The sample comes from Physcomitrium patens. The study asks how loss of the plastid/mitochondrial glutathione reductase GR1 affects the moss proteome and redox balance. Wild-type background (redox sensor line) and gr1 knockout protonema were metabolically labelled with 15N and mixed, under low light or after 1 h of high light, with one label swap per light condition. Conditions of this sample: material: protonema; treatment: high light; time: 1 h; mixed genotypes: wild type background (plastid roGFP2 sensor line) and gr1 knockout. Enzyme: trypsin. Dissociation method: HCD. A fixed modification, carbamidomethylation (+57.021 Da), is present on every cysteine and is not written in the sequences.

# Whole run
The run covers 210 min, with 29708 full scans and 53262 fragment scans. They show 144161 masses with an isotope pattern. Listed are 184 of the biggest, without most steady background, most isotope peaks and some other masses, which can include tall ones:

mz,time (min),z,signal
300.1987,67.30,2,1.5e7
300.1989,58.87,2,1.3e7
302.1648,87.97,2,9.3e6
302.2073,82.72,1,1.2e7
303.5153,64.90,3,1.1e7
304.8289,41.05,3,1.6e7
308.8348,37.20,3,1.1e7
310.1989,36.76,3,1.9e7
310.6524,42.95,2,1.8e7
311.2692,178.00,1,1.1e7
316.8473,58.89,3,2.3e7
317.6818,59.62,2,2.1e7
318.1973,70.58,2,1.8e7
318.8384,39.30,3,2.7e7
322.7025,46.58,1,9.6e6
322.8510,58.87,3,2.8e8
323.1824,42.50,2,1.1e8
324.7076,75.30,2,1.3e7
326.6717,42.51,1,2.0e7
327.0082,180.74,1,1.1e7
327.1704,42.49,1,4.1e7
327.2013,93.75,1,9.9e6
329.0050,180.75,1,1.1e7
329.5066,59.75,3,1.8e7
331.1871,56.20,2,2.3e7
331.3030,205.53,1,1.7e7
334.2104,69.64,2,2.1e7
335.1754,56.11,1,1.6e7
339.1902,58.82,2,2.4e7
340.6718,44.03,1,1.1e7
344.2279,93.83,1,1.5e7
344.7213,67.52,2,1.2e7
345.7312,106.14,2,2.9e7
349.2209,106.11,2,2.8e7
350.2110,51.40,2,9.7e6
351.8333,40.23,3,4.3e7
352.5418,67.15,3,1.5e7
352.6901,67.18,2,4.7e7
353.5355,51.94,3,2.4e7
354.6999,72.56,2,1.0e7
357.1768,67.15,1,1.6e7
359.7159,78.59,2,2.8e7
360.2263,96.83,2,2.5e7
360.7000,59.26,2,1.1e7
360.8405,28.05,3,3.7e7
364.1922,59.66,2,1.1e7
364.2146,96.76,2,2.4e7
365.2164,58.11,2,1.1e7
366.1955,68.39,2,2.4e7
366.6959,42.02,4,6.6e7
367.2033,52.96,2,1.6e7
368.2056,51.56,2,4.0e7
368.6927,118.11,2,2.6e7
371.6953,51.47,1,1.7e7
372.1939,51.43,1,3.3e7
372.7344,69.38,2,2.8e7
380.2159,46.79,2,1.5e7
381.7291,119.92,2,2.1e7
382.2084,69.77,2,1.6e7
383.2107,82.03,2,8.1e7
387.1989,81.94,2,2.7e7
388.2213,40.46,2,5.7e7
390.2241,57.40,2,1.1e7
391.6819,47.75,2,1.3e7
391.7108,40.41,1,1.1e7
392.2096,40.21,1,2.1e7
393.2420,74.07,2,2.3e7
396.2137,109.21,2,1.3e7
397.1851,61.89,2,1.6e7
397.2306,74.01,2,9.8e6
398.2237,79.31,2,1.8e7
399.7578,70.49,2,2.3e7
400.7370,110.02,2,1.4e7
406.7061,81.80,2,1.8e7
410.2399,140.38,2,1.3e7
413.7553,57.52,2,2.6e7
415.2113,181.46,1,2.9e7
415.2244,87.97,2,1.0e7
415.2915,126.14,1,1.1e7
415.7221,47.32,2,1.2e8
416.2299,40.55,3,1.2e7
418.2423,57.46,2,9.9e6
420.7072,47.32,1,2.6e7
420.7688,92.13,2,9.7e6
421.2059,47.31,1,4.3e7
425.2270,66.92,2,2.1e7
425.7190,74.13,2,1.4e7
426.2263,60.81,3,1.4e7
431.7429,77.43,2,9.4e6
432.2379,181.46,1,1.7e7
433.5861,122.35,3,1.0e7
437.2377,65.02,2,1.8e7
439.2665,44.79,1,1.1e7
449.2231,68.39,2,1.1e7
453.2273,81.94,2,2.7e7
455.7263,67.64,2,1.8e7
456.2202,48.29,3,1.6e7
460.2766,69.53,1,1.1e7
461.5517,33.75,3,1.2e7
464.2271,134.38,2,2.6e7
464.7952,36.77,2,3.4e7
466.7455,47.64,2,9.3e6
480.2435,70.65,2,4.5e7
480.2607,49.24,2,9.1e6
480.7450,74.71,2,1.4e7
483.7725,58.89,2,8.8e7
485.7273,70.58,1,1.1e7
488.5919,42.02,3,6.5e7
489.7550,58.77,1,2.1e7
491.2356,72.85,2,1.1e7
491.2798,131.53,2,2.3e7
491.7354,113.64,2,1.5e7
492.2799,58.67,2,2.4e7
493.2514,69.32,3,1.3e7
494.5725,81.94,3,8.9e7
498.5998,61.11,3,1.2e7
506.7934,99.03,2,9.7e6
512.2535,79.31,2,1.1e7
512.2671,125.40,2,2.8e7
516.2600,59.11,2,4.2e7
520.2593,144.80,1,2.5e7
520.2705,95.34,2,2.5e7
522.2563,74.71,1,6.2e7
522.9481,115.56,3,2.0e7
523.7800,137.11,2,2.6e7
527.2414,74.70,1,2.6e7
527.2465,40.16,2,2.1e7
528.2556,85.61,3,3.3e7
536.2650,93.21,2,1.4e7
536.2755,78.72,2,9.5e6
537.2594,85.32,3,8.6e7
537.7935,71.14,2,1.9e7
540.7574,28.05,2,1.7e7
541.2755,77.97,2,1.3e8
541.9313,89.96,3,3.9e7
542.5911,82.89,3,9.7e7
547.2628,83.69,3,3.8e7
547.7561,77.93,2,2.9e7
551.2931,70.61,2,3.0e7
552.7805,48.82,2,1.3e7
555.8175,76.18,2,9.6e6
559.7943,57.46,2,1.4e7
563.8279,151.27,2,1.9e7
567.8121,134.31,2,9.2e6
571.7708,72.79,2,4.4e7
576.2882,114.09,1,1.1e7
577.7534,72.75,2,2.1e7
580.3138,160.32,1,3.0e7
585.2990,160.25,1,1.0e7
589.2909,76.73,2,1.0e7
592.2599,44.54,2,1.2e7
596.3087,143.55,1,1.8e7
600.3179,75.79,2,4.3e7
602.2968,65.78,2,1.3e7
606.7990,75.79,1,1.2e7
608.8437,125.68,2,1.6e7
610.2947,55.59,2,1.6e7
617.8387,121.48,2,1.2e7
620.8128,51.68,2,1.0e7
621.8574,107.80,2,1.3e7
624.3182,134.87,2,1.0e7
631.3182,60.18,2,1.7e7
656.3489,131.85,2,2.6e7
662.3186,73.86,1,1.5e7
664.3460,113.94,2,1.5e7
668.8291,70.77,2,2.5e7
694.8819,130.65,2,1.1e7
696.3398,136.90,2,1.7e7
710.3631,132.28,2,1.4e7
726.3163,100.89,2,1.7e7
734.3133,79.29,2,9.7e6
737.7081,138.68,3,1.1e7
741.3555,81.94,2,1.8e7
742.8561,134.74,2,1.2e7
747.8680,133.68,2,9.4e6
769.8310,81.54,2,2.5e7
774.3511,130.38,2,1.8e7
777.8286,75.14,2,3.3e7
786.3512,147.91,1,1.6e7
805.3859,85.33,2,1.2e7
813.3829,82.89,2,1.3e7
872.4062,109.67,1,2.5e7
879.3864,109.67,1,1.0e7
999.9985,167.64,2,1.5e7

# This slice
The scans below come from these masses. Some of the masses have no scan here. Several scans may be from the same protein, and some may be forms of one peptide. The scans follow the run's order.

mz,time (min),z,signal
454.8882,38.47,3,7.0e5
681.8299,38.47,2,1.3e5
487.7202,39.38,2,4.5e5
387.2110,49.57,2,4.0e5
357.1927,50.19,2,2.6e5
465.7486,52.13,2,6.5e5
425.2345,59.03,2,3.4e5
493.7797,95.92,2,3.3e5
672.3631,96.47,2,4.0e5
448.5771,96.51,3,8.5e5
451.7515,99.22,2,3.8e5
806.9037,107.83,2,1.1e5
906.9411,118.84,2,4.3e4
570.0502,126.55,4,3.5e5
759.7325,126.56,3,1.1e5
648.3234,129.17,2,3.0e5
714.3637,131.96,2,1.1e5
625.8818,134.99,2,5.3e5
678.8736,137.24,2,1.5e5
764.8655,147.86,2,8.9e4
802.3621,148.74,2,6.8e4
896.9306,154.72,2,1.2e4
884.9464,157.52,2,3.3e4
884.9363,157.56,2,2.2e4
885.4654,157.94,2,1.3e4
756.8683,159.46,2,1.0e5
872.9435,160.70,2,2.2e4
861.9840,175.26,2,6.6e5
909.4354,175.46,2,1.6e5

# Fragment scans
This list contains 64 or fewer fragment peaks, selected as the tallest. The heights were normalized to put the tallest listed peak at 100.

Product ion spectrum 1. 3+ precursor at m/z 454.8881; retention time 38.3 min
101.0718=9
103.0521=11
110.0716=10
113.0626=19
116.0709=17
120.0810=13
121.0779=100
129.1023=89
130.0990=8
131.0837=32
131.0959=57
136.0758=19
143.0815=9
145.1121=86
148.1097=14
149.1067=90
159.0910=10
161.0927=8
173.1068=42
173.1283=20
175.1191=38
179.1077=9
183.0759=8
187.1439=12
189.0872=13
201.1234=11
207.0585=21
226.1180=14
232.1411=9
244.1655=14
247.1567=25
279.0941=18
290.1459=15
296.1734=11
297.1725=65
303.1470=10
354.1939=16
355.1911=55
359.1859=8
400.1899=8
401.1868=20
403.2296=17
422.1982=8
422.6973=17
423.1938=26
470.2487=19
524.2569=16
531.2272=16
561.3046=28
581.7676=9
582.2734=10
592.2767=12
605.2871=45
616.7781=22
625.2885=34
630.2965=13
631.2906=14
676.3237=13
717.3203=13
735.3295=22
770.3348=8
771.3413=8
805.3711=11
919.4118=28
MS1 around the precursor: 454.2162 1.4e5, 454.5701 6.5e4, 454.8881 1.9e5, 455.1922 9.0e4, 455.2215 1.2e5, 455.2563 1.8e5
Interpreted peaks:
m/z 175.1191: y1 +R
m/z 290.1459: y2 +D
m/z 403.2296: y3 +L
m/z 561.3046: y5 +GT
m/z 676.3237: y6 +D
m/z 805.3711: y7 +E
m/z 919.4118: y8 +N
m/z 524.2569: y9^2 +K
m/z 581.7676: y10^2 +D
m/z 625.2885: y11^2 +S
m/z 201.1234: b2 +LS
m/z 616.7781: y11-NH3^2
m/z 173.1283: a2
m/z 582.2734: y10^2+i
Peptide: LSDKNEDGTLDR
Probability: 99%
Next best: none
Source protein: EF-hand domain-containing protein (LOC112289453, A9SEI6)

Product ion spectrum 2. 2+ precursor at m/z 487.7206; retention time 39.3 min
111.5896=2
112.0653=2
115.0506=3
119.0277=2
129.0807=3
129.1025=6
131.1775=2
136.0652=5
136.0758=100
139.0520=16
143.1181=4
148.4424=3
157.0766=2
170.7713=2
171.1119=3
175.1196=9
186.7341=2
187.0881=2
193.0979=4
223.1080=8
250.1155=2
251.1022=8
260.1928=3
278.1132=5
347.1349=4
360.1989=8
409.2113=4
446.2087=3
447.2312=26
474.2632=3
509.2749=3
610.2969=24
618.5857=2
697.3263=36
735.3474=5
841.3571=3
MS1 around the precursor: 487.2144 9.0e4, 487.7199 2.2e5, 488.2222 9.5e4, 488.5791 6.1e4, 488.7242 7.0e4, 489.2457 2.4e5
Interpreted peaks:
m/z 175.1196: y1 +R
m/z 360.1989: y3 +GQ
m/z 447.2312: y4 +S
m/z 610.2969: y5 +Y
m/z 697.3263: y6 +S
m/z 115.0506: b2 +GG
m/z 278.1132: b3 +Y
m/z 347.1349: b4-H2O
m/z 250.1155: a3
m/z 223.1080: int(YS-CO)
m/z 251.1022: int(YS)
m/z 136.0758: imm. Y
Peptide: GGYSYSGQR
Probability: 99%
Next best: none
Source protein: NADP-dependent glyceraldehyde-3-phosphate dehydrogenase (ALDH11A5, Q6RCS1)

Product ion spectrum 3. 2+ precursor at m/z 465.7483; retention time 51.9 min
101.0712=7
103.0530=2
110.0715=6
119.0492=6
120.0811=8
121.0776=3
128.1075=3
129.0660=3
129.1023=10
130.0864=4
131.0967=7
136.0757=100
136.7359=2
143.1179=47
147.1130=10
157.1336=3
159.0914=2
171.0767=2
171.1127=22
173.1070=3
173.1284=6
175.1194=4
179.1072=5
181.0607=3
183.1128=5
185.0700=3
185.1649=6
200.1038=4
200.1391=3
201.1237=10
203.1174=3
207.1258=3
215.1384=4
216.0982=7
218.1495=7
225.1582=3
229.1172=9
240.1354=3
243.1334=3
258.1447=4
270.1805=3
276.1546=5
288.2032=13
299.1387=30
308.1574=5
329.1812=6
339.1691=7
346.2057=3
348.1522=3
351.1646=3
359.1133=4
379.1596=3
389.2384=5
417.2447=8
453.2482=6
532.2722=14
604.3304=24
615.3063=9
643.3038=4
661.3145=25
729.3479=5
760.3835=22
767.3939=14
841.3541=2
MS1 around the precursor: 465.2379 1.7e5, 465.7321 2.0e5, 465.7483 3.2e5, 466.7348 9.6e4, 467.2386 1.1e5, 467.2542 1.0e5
Interpreted peaks:
m/z 147.1130: y1 +K
m/z 218.1495: y2 +A
m/z 346.2057: y3 +Q
m/z 417.2447: y4 +A
m/z 532.2722: y5 +D
m/z 661.3145: y6 +E
m/z 760.3835: y7 +V
m/z 171.1127: b2 +GL
m/z 270.1805: b3 +V
m/z 129.1023: y1-H2O
m/z 130.0864: y1-NH3
m/z 200.1391: y2-H2O
m/z 201.1237: y2-NH3
m/z 329.1812: y3-NH3
m/z 643.3038: y6-H2O
m/z 143.1179: a2
m/z 101.0712: imm. Q
Peptide: GLVEDAQAK
Probability: 99%
Next best: none
Source protein: NADP-dependent glyceraldehyde-3-phosphate dehydrogenase (ALDH11A5, Q6RCS1)

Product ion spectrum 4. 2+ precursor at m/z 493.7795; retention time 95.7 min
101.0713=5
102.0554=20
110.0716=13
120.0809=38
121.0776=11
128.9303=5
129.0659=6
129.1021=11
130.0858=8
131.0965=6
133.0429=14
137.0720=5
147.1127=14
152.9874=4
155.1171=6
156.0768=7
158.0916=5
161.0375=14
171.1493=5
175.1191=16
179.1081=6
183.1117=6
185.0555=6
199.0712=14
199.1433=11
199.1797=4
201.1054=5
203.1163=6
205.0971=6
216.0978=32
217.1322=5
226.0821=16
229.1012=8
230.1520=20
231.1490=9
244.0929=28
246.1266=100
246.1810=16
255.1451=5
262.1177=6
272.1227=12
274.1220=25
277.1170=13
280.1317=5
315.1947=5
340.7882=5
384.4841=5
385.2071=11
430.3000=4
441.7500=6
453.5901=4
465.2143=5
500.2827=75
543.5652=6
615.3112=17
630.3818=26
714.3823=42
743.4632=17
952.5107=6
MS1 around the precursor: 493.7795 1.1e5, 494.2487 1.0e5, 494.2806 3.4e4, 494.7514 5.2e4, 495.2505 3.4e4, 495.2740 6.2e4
Interpreted peaks:
m/z 147.1127: y1 +K
m/z 246.1810: y2 +V
m/z 430.3000: y4 +AL
m/z 630.3818: y6 +AE
m/z 743.4632: y7 +I
m/z 244.0929: b2 +NE
m/z 129.1021: y1-H2O
m/z 130.0858: y1-NH3
m/z 226.0821: b2-H2O
m/z 216.0978: a2
m/z 102.0554: imm. E
Peptide: NEIAEALVK
Probability: 98%
Next best: none
Source protein: NADP-dependent glyceraldehyde-3-phosphate dehydrogenase (ALDH11A5, Q6RCS1)

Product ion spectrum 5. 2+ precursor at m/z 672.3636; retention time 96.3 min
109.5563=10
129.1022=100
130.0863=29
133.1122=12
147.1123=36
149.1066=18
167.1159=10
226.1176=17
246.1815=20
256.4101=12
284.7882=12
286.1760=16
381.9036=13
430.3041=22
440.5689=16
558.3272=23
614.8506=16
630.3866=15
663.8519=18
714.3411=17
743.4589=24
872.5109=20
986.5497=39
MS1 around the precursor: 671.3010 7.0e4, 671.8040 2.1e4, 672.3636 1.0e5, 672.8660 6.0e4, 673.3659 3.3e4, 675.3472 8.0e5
Against scan 4, this peptide measures about 357.17 Da heavier. The peaks in common include scan 4's y1, y2, y4, y6 and y7.
Interpreted peaks:
m/z 147.1123: y1 +K
m/z 246.1815: y2 +V
m/z 430.3041: y4 +AL
m/z 630.3866: y6 +AE
m/z 743.4589: y7 +I
m/z 872.5109: y8 +E
m/z 986.5497: y9 +N
m/z 614.8506: y11^2 +NK
m/z 714.3411: b6
m/z 129.1022: y1-H2O
m/z 130.0863: y1-NH3
m/z 663.8519: prec-NH3^2
Peptide: DNKNEIAEALVK
Probability: 99%
Next best: none
Source protein: NADP-dependent glyceraldehyde-3-phosphate dehydrogenase (ALDH11A5, Q6RCS1)

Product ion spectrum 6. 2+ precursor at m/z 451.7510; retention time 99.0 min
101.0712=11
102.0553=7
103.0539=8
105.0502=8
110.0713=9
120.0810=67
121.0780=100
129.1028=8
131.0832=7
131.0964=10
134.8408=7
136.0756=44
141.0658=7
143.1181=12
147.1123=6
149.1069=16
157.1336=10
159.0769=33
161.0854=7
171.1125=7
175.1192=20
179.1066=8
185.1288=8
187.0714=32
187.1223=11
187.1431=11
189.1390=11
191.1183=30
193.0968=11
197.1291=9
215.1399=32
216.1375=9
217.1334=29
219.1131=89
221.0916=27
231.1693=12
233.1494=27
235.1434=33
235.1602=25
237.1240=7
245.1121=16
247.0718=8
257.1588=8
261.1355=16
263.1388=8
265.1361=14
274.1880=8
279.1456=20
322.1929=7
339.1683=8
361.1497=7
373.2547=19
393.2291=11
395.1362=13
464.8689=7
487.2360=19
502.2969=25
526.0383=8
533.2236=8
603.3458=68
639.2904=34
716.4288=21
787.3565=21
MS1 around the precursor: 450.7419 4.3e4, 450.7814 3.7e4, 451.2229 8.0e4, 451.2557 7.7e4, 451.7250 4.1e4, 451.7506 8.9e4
Interpreted peaks:
m/z 175.1192: y1 +R
m/z 274.1880: y2 +V
m/z 373.2547: y3 +V
m/z 502.2969: y4 +E
m/z 603.3458: y5 +T
m/z 716.4288: y6 +L
m/z 187.0714: b2 +DA
m/z 257.1588: y2-NH3
m/z 159.0769: a2
m/z 102.0553: imm. E
Peptide: DALTEVVR
Probability: 65%
Next best: DAITEVVR, probability 35%
The sequence fits with Ile and with Leu.
Source protein: NADP-dependent glyceraldehyde-3-phosphate dehydrogenase (ALDH11A5, Q6RCS1)

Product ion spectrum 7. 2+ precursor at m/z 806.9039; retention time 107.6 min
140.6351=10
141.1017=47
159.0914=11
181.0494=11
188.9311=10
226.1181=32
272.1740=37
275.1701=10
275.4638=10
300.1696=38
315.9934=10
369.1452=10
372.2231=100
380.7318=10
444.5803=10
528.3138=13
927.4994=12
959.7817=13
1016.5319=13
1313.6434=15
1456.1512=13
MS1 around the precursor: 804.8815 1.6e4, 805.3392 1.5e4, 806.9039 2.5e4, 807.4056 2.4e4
Interpreted peaks:
m/z 275.1701: y2 +QK
m/z 372.2231: y3 +P
m/z 528.3138: y5 +GV
m/z 927.4994: y9
m/z 1313.6434: y12 +EEQ
m/z 300.1696: b2 +LW
m/z 272.1740: a2
m/z 226.1181: int(PQ)
m/z 159.0914: imm. W
Peptide: LWEEQGENVGVPQK
Probability: 90%
Next best: none
Source protein: CBS domain-containing protein (LOC112293869, A0A2K1J8G0)

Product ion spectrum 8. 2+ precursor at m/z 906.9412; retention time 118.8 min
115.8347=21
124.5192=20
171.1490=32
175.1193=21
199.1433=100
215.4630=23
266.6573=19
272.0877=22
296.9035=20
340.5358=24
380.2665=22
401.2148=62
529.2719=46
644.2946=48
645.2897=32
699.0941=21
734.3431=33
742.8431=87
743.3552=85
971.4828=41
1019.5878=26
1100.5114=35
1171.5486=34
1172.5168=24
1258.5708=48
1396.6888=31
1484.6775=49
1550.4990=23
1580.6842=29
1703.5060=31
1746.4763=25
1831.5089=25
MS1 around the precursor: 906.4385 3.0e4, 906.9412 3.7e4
Interpreted peaks:
m/z 175.1193: y1 +R
m/z 401.2148: y3 +PE
m/z 529.2719: y4 +Q
m/z 644.2946: y5 +D
m/z 743.3552: y6 +V
m/z 971.4828: y8 +DI
m/z 1100.5114: y9 +E
m/z 1171.5486: y10 +A
m/z 1258.5708: y11 +S
m/z 1484.6775: y13 +PE
m/z 742.8431: y13^2
m/z 199.1433: b2 +VV
m/z 734.3431: y13-NH3^2
m/z 171.1490: a2
Peptide: VVEPESAEDIVDQPER with an M+1 precursor
Probability: 99%
Next best: none
Source protein: RNA helicase (LOC112279040, A0A2K1L2V1)

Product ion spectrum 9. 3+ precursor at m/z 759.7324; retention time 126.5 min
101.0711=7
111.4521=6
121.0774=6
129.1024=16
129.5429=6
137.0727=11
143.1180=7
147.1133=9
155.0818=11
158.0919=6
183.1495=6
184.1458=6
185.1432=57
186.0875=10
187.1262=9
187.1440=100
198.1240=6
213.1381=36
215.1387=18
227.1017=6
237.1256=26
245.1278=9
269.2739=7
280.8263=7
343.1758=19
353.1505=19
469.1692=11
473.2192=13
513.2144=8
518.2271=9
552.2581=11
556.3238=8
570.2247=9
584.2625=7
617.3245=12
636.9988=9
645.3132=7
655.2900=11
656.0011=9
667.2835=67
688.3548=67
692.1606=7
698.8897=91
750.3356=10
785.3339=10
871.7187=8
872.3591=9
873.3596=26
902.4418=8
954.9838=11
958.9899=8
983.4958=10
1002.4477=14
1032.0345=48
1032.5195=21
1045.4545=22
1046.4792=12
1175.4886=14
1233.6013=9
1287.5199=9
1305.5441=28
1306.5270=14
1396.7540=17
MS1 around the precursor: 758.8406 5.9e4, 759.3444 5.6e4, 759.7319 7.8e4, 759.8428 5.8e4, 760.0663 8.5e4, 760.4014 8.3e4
Interpreted peaks:
m/z 147.1133: y1 +K
m/z 187.1440: y3^2 +LL
m/z 1396.7540: y12
m/z 698.8897: y12^2
m/z 954.9838: y16^2
m/z 983.4958: y17^2 +G
m/z 656.0011: y17^3
m/z 1032.0345: y18^2 +P
m/z 688.3548: y18^3
m/z 215.1387: b2 +TL
m/z 129.1024: y1-H2O
m/z 552.2581: int(PGPYH)
m/z 667.2835: int(PGPYHD)
Peptide: TLPGPYHDPPTKEEVNELLK
Probability: 90%
Next best: none
Source protein: EF-hand domain-containing protein (LOC112289453, A9SEI6)

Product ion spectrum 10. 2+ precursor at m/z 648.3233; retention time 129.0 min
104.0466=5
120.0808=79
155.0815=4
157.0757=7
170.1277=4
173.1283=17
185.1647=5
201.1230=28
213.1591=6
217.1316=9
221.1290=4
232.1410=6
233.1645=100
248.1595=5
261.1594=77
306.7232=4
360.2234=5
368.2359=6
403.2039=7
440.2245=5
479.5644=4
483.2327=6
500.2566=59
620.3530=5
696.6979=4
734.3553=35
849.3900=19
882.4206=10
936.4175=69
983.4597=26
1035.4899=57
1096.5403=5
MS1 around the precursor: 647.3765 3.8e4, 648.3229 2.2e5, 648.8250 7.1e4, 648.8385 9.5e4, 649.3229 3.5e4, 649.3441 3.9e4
Interpreted peaks:
m/z 232.1410: y2 +GR
m/z 403.2039: y4 +GN
m/z 500.2566: y5 +P
m/z 734.3553: y7 +SF
m/z 849.3900: y8 +D
m/z 936.4175: y9 +S
m/z 1035.4899: y10 +V
m/z 261.1594: b2 +FL
m/z 360.2234: b3 +V
m/z 483.2327: y5-NH3
m/z 233.1645: a2
m/z 155.0815: int(PG)
m/z 185.1647: int(LV-CO)
m/z 213.1591: int(LV)
m/z 120.0808: imm. F
Peptide: FLVSDSFPGNGR
Probability: 99%
Next best: none
Source protein: NADP-dependent glyceraldehyde-3-phosphate dehydrogenase (ALDH11A5, Q6RCS1)

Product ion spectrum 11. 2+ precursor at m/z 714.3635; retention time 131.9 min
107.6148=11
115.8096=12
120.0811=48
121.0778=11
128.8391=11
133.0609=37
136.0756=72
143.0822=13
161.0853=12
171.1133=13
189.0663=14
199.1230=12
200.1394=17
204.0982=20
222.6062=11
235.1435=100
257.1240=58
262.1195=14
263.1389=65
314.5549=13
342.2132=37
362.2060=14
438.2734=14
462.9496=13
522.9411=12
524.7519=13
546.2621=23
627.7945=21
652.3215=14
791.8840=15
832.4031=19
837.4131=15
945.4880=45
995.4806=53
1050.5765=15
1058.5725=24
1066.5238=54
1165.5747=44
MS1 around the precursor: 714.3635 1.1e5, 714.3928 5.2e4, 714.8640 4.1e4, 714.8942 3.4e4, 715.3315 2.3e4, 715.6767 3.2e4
Interpreted peaks:
m/z 837.4131: y7
m/z 995.4806: y9 +GT
m/z 1066.5238: y10 +A
m/z 1165.5747: y11 +V
m/z 263.1389: b2 +YV
m/z 362.2060: b3 +V
m/z 524.7519: y10-H2O^2
m/z 235.1435: a2
m/z 171.1133: int(VA)
m/z 120.0811: imm. F
m/z 136.0756: imm. Y
Peptide: YVVAGTDFEVTAR
Probability: 90%
Next best: none
Source protein: Mitogen-activated protein kinase 4a (MPK4a, A9T142)

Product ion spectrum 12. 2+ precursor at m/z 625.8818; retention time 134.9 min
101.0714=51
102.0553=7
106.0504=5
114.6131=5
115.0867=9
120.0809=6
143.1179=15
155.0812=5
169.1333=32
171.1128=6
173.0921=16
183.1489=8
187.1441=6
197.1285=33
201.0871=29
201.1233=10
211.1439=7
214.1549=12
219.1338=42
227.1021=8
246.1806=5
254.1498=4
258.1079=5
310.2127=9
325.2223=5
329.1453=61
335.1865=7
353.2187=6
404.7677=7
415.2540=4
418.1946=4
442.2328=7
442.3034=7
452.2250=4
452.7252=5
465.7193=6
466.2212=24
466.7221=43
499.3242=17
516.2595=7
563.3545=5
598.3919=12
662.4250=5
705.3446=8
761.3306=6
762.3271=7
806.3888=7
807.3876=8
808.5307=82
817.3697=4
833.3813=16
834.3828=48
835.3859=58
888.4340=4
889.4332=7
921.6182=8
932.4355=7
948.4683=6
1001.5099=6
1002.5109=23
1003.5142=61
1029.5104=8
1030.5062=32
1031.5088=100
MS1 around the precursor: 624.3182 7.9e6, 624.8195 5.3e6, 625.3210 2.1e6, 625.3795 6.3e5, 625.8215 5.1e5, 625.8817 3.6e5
Interpreted peaks:
m/z 246.1806: y2 +VK
m/z 442.3034: y4 +PV
m/z 499.3242: y5 +G
m/z 598.3919: y6 +V
m/z 808.5307: y8 +PI
m/z 404.7677: y8^2
m/z 921.6182: y9 +L
m/z 201.0871: b2 +AE
m/z 329.1453: b3 +Q
m/z 442.2328: b4 +L
m/z 173.0921: a2
m/z 254.1498: int(VGP)
m/z 310.2127: int(PIV)
m/z 353.2187: int(VGPV)
m/z 563.3545: int(PIVGPV)
m/z 101.0714: imm. Q
m/z 102.0553: imm. E
Peptide: AEQLPIVGPVVK with an M+1 precursor
Probability: 99%
Next best: none
Source protein: EF-hand domain-containing protein (LOC112289453, A9SEI6)

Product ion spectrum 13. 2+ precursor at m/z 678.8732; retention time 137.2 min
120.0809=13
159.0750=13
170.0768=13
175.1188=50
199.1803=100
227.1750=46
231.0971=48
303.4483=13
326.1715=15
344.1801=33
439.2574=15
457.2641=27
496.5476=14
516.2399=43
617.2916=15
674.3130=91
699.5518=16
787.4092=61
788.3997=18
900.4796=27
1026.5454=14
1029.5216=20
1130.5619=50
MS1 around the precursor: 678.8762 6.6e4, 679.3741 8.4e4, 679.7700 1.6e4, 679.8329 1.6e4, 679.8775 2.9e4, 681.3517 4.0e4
Interpreted peaks:
m/z 175.1188: y1 +R
m/z 516.2399: y4 +PED
m/z 617.2916: y5 +T
m/z 674.3130: y6 +G
m/z 787.4092: y7 +I
m/z 900.4796: y8 +L
m/z 1029.5216: y9 +E
m/z 1130.5619: y10 +T
m/z 227.1750: b2 +LI
m/z 457.2641: b4 +TE
m/z 439.2574: b4-H2O
m/z 199.1803: a2
m/z 159.0750: int(GT)
m/z 231.0971: int(TE)
m/z 326.1715: int(ITE-H2O)
m/z 344.1801: int(ITE)
Peptide: LITELIGTPEDR
Probability: 99%
Next best: none
Source protein: Mitogen-activated protein kinase 4a (MPK4a, A9T142)

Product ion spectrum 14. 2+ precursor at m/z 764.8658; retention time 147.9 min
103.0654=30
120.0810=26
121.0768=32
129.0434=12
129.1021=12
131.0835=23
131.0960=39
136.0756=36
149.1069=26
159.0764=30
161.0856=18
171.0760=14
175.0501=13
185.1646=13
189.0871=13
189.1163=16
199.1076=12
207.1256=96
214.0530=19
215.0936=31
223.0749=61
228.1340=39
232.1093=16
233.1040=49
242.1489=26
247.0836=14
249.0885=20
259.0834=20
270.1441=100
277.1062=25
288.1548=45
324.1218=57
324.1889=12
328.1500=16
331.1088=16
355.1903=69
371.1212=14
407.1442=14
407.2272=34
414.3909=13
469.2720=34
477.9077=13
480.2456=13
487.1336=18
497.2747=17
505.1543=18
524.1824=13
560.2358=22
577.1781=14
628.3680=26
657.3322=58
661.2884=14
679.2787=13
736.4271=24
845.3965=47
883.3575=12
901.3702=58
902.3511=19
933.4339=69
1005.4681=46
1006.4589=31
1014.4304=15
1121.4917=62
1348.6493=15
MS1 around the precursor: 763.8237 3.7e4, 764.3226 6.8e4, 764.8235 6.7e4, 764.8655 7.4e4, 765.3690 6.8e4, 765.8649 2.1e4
Interpreted peaks:
m/z 223.0749: y2 +M(ox)G
m/z 324.1218: y3 +T
m/z 901.3702: y8
m/z 1014.4304: y9 +L
m/z 189.0871: b2 +ST
m/z 288.1548: b3 +V
m/z 628.3680: b6 +INL
m/z 159.0764: y2-CH4SO
m/z 883.3575: y8-H2O
m/z 171.0760: b2-H2O
m/z 270.1441: b3-H2O
m/z 497.2747: b5-H2O
m/z 328.1500: int(PTE)
m/z 136.0756: imm. Y
Peptide: STVINLPTESYTM(ox)G
Probability: 90%
Next best: none
Source protein: NADP-dependent glyceraldehyde-3-phosphate dehydrogenase (ALDH11A5, Q6RCS1)

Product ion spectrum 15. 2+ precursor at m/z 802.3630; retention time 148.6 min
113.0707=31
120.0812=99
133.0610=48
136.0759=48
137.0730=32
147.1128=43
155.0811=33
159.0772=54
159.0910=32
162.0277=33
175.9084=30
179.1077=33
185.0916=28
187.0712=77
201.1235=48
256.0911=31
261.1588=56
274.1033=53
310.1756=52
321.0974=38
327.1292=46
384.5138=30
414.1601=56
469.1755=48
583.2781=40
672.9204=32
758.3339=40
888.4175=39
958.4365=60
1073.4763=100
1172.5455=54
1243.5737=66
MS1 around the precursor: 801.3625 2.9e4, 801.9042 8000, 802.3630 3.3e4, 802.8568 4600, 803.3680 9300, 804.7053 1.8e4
Interpreted peaks:
m/z 147.1128: y1 +K
m/z 310.1756: y2 +Y
m/z 758.3339: y6
m/z 1073.4763: y9 +DSL
m/z 1172.5455: y10 +V
m/z 1243.5737: y11 +A
m/z 187.0712: b2 +DA
m/z 274.1033: b3 +S
m/z 256.0911: b3-H2O
m/z 414.1601: b5-H2O
m/z 159.0772: a2
m/z 201.1235: int(SL)
m/z 120.0812: imm. F
m/z 136.0759: imm. Y
Peptide: DASSAVDSLGEDFYK
Probability: 99%
Next best: none
Source protein: CBS domain-containing protein (LOC112293869, A0A2K1J8G0)

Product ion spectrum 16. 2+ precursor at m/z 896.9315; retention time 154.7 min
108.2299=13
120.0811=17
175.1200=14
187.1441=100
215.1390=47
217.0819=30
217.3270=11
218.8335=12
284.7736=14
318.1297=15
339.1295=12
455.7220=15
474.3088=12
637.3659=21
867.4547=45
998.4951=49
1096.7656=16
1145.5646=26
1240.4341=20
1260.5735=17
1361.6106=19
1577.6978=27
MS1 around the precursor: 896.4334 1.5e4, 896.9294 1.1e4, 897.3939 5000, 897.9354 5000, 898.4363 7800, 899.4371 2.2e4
Interpreted peaks:
m/z 175.1200: y1 +R
m/z 637.3659: y5
m/z 867.4547: y7 +TE
m/z 998.4951: y8 +M
m/z 1145.5646: y9 +F
m/z 1577.6978: y13
m/z 215.1390: b2 +TL
m/z 187.1441: a2
m/z 217.0819: int(SE)
m/z 318.1297: int(SET)
m/z 120.0811: imm. F
Peptide: TLSETDFMTEYVVTR with an M+1 precursor
Probability: 99%
Next best: none
Source protein: Mitogen-activated protein kinase 4a (MPK4a, A9T142)

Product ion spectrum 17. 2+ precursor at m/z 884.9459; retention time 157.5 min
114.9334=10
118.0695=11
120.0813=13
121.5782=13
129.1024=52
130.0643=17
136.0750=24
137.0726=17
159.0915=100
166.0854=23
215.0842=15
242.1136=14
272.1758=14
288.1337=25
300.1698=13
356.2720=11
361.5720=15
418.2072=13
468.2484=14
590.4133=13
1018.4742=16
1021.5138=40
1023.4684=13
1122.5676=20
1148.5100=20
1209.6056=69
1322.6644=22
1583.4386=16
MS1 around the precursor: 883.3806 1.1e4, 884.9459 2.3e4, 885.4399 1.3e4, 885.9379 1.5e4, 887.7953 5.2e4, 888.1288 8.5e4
Interpreted peaks:
m/z 468.2484: y4
m/z 1021.5138: y9
m/z 1122.5676: y10 +T
m/z 1209.6056: y11 +S
m/z 1322.6644: y12 +I
m/z 129.1024: y1-H2O
m/z 242.1136: b3-H2O
m/z 272.1758: int(WI-CO)
m/z 288.1337: int(TW)
m/z 300.1698: int(WI)
m/z 120.0813: imm. F
m/z 159.0915: imm. W
Peptide: ASTWISTPVEDISFSK with an M+1 precursor
Probability: 90%
Next best: none
Source protein: a variant or close relative of SOUL heme-binding protein (PHYPA_006728, A0A2K1KQ03)

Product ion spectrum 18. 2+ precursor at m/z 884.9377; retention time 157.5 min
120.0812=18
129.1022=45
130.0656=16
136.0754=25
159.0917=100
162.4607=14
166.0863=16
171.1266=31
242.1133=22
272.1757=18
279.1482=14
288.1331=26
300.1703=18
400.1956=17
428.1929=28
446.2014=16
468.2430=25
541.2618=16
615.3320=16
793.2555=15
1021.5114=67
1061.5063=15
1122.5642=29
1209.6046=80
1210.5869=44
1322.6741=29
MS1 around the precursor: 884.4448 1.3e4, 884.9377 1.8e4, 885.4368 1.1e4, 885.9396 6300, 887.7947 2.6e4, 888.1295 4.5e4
Interpreted peaks:
m/z 468.2430: y4
m/z 1021.5114: y9
m/z 1122.5642: y10 +T
m/z 1209.6046: y11 +S
m/z 1322.6741: y12 +I
m/z 446.2014: b4
m/z 129.1022: y1-H2O
m/z 242.1133: b3-H2O
m/z 428.1929: b4-H2O
m/z 272.1757: int(WI-CO)
m/z 288.1331: int(TW)
m/z 300.1703: int(WI)
m/z 120.0812: imm. F
m/z 159.0917: imm. W
Peptide: ASTWISTPVEDISFSK with an M+1 precursor
Probability: 90%
Next best: none
Source protein: a variant or close relative of SOUL heme-binding protein (PHYPA_006728, A0A2K1KQ03)

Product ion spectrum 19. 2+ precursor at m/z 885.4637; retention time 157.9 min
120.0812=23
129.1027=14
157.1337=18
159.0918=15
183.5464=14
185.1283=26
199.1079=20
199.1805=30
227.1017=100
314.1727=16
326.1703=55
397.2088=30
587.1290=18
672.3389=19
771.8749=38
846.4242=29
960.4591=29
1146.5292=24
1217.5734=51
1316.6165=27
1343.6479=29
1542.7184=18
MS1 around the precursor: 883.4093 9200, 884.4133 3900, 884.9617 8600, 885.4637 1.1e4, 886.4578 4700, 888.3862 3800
Interpreted peaks:
m/z 846.4242: y7
m/z 960.4591: y8 +N
m/z 1146.5292: y9 +W
m/z 1217.5734: y10 +A
m/z 1542.7184: y13 +PEV
m/z 771.8749: y13^2
m/z 129.1027: y1-H2O
m/z 199.1805: a2
m/z 326.1703: int(PEV)
m/z 397.2088: int(PEVA)
m/z 159.0918: imm. W
Peptide: IIPEVAWNNIDDIEK with an M+1 precursor
Probability: 90%
Next best: none
Source protein: RNA helicase (LOC112279040, A0A2K1L2V1)

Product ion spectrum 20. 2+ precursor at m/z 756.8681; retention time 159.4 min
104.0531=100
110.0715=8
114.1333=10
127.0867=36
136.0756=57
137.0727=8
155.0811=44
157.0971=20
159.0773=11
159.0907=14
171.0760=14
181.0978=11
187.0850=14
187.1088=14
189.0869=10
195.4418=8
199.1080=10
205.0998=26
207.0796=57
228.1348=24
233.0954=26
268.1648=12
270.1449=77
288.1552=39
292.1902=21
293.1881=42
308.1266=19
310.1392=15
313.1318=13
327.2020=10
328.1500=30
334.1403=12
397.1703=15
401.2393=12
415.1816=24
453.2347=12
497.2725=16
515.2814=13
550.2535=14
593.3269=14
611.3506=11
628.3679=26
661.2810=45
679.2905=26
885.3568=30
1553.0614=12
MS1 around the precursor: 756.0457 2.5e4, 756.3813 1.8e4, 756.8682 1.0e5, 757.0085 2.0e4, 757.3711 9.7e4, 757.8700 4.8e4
Relative to scan 14, the neutral mass is about 16.00 Da lighter. Recurring here: that scan's b2, b3 and b6. Shifted by that mass: scan 14's y2 to 207.0796, y3 to 308.1266, y8 to 885.3568.
Interpreted peaks:
m/z 207.0796: y2 +MG
m/z 308.1266: y3 +T
m/z 885.3568: y8
m/z 189.0869: b2 +ST
m/z 288.1552: b3 +V
m/z 401.2393: b4 +I
m/z 515.2814: b5 +N
m/z 628.3679: b6 +L
m/z 171.0760: b2-H2O
m/z 270.1449: b3-H2O
m/z 497.2725: b5-H2O
m/z 181.0978: int(PT-H2O)
m/z 199.1080: int(PT)
m/z 205.0998: int(TM-CO)
m/z 228.1348: int(IN)
m/z 233.0954: int(TM)
m/z 310.1392: int(PTE-H2O)
m/z 327.2020: int(VIN)
m/z 328.1500: int(PTE)
m/z 415.1816: int(PTES)
m/z 679.2905: int(PTESYT)
m/z 104.0531: imm. M
m/z 136.0756: imm. Y
Peptide: STVINLPTESYTMG
Probability: 99%
Next best: none
Source protein: NADP-dependent glyceraldehyde-3-phosphate dehydrogenase (ALDH11A5, Q6RCS1)

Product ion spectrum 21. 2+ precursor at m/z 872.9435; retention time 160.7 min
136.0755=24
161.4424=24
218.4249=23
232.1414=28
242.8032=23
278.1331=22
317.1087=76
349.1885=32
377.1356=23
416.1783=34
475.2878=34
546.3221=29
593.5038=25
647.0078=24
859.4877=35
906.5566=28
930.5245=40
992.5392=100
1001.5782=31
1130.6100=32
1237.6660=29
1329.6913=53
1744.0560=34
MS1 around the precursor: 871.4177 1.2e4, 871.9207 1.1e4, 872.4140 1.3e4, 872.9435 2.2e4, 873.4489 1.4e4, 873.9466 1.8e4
Interpreted peaks:
m/z 475.2878: y4
m/z 546.3221: y5 +A
m/z 859.4877: y8 +ALE
m/z 930.5245: y9 +A
m/z 1130.6100: y11 +EA
m/z 1329.6913: y13 +AQ
m/z 317.1087: b3 +DSN
m/z 416.1783: b4 +V
Peptide: DSNVAQEAAALEASLQK
Probability: 99%
Next best: none
Source protein: SOUL heme-binding protein (PHYPA_006728, A0A2K1KQ03)

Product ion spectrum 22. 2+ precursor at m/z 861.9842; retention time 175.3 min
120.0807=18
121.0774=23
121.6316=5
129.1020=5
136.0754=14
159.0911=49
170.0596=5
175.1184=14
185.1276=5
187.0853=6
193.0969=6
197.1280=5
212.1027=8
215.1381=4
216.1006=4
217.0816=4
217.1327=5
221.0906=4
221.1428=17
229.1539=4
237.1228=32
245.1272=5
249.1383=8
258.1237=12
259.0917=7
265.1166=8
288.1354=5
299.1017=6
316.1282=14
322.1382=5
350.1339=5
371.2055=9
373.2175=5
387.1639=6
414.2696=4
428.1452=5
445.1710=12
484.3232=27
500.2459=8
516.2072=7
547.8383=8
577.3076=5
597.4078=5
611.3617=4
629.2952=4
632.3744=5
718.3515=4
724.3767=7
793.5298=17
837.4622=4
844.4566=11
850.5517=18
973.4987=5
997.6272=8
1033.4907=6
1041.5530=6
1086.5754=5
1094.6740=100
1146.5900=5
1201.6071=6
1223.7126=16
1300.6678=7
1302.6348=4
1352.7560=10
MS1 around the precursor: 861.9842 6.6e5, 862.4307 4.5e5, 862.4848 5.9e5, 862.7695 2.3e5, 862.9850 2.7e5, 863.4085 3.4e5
Interpreted peaks:
m/z 175.1184: y1 +R
m/z 484.3232: y4 +PVI
m/z 597.4078: y5 +I
m/z 793.5298: y7 +PV
m/z 850.5517: y8 +G
m/z 997.6272: y9 +F
m/z 1094.6740: y10 +P
m/z 547.8383: y10^2
m/z 1223.7126: y11 +E
m/z 1352.7560: y12 +E
m/z 185.1276: b2 +IA
m/z 371.2055: b3 +W
m/z 500.2459: b4 +E
m/z 629.2952: b5 +E
m/z 197.1280: int(PV)
m/z 217.1327: int(PF-CO)
m/z 245.1272: int(PF)
m/z 258.1237: int(AW)
m/z 259.0917: int(EE)
m/z 288.1354: int(WE-CO)
m/z 316.1282: int(WE)
m/z 387.1639: int(AWE)
m/z 445.1710: int(WEE)
m/z 516.2072: int(AWEE)
m/z 120.0807: imm. F
m/z 159.0911: imm. W
Peptide: IAWEEPFGPVIPVIR
Probability: 65%
Next best: IAWEEPFGPVIPVLR, probability 35%
The sequence fits with Ile and with Leu.
Source protein: NADP-dependent glyceraldehyde-3-phosphate dehydrogenase (ALDH11A5, Q6RCS1)
Likely interfering peptide: SEVPHISPADLPNADGFLFGFPTR, charge 3, m/z 862.10; its peaks: b2 217.0816, y3 373.2175, y5 577.3076, y6 724.3767, y7 837.4622, b10 1033.4907, y9 1041.5530

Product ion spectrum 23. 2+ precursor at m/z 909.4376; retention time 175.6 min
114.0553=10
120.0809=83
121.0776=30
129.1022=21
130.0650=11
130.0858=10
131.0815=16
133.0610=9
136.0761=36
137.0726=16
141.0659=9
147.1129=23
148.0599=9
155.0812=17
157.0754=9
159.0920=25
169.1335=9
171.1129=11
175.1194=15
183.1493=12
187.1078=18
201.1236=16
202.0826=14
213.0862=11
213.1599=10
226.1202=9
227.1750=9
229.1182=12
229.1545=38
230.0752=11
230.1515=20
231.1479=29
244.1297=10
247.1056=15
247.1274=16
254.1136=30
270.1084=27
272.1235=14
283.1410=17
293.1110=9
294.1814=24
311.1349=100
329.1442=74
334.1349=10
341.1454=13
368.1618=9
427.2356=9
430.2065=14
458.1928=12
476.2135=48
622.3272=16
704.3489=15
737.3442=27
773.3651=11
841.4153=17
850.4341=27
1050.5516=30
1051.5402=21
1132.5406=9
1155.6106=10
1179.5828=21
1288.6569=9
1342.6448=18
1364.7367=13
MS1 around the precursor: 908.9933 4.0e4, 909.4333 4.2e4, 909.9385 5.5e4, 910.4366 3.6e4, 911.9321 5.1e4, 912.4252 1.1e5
Interpreted peaks:
m/z 147.1129: y1 +K
m/z 294.1814: y2 +F
m/z 622.3272: y5 +NDV
m/z 737.3442: y6 +D
m/z 850.4341: y7 +L
m/z 1050.5516: y9 +SI
m/z 1179.5828: y10 +E
m/z 1342.6448: y11 +Y
m/z 114.0553: b1 +(ac)-A
m/z 272.1235: b3 +GT
m/z 329.1442: b4 +G
m/z 476.2135: b5 +F
m/z 129.1022: y1-H2O
m/z 130.0858: y1-NH3
m/z 254.1136: b3-H2O
m/z 311.1349: b4-H2O
m/z 244.1297: a3
m/z 201.1236: int(SI)
m/z 202.0826: int(DN-CO)
m/z 227.1750: int(IL)
m/z 229.1182: int(LD)
m/z 230.0752: int(DN)
m/z 293.1110: int(YE)
m/z 368.1618: int(GFY)
m/z 120.0809: imm. F
m/z 136.0761: imm. Y
Peptide: (ac)-AGTGFYESILDNDVFK
Probability: 99%
Next best: none
Source protein: NADP-dependent glyceraldehyde-3-phosphate dehydrogenase (ALDH11A5, Q6RCS1)

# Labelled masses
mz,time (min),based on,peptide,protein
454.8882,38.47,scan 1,LSDKNEDGTLDR,EF-hand domain-containing protein (A9SEI6)
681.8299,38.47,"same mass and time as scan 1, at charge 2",LSDKNEDGTLDR,EF-hand domain-containing protein (A9SEI6)
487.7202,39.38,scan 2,GGYSYSGQR,ALDH11A5
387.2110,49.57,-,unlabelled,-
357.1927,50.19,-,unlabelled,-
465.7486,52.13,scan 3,GLVEDAQAK,ALDH11A5
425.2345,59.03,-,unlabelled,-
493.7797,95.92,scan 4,NEIAEALVK,ALDH11A5
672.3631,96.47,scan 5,DNKNEIAEALVK,ALDH11A5
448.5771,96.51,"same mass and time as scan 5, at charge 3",DNKNEIAEALVK,ALDH11A5
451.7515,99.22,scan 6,DALTEVVR (I or L uncertain),ALDH11A5
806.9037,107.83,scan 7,LWEEQGENVGVPQK,CBS domain-containing protein (A0A2K1J8G0)
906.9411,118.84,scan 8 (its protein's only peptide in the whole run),VVEPESAEDIVDQPER with an M+1 precursor,RNA helicase (A0A2K1L2V1) (rests on one peptide)
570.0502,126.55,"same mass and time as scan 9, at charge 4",TLPGPYHDPPTKEEVNELLK,EF-hand domain-containing protein (A9SEI6)
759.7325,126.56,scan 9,TLPGPYHDPPTKEEVNELLK,EF-hand domain-containing protein (A9SEI6)
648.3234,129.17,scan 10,FLVSDSFPGNGR,ALDH11A5
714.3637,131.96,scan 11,YVVAGTDFEVTAR,MPK4a
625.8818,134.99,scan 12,AEQLPIVGPVVK with an M+1 precursor,EF-hand domain-containing protein (A9SEI6)
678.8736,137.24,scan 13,LITELIGTPEDR,MPK4a
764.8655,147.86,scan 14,STVINLPTESYTM(ox)G,ALDH11A5
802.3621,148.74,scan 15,DASSAVDSLGEDFYK,CBS domain-containing protein (A0A2K1J8G0)
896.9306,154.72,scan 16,TLSETDFMTEYVVTR with an M+1 precursor,MPK4a
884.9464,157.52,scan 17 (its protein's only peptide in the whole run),ASTWISTPVEDISFSK with an M+1 precursor,a variant or close relative of SOUL heme-binding protein (A0A2K1KQ03) (rests on one peptide)
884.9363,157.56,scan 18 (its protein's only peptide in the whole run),ASTWISTPVEDISFSK with an M+1 precursor,a variant or close relative of SOUL heme-binding protein (A0A2K1KQ03) (rests on one peptide)
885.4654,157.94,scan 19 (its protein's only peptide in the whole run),IIPEVAWNNIDDIEK with an M+1 precursor,RNA helicase (A0A2K1L2V1) (rests on one peptide)
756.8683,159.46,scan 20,STVINLPTESYTMG,ALDH11A5
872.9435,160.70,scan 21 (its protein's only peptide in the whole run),DSNVAQEAAALEASLQK,SOUL heme-binding protein (A0A2K1KQ03) (rests on one peptide)
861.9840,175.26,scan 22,IAWEEPFGPVIPVIR (I or L uncertain),ALDH11A5
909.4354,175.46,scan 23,(ac)-AGTGFYESILDNDVFK,ALDH11A5

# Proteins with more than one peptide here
- Scans 1, 9 and 12: 3 peptides of EF-hand domain-containing protein (LOC112289453, A9SEI6). These scans cover residues 53-84 and 124-135 of its 160 residues.
- Scans 2, 3, 4, 5, 6, 10, 14, 20, 22 and 23: 9 peptides of NADP-dependent glyceraldehyde-3-phosphate dehydrogenase (ALDH11A5, Q6RCS1). These scans cover residues 2-17, 90-101, 109-116, 137-148, 289-297, 350-358, 387-401 and 483-496 of its 496 residues.
- Scans 7 and 15: 2 peptides of CBS domain-containing protein (LOC112293869, A0A2K1J8G0). These scans cover residues 15-28 and 173-187 of its 445 residues.
- Scans 8 and 19: 2 peptides of RNA helicase (LOC112279040, A0A2K1L2V1). These scans cover residues 39-54 and 466-480 of its 488 residues.
- Scans 11, 13 and 16: 3 peptides of Mitogen-activated protein kinase 4a (MPK4a, A9T142). These scans cover residues 25-37, 189-203 and 251-262 of its 375 residues.
- Scans 17, 18 and 21: 2 peptides of SOUL heme-binding protein (PHYPA_006728, A0A2K1KQ03) or of its close relatives.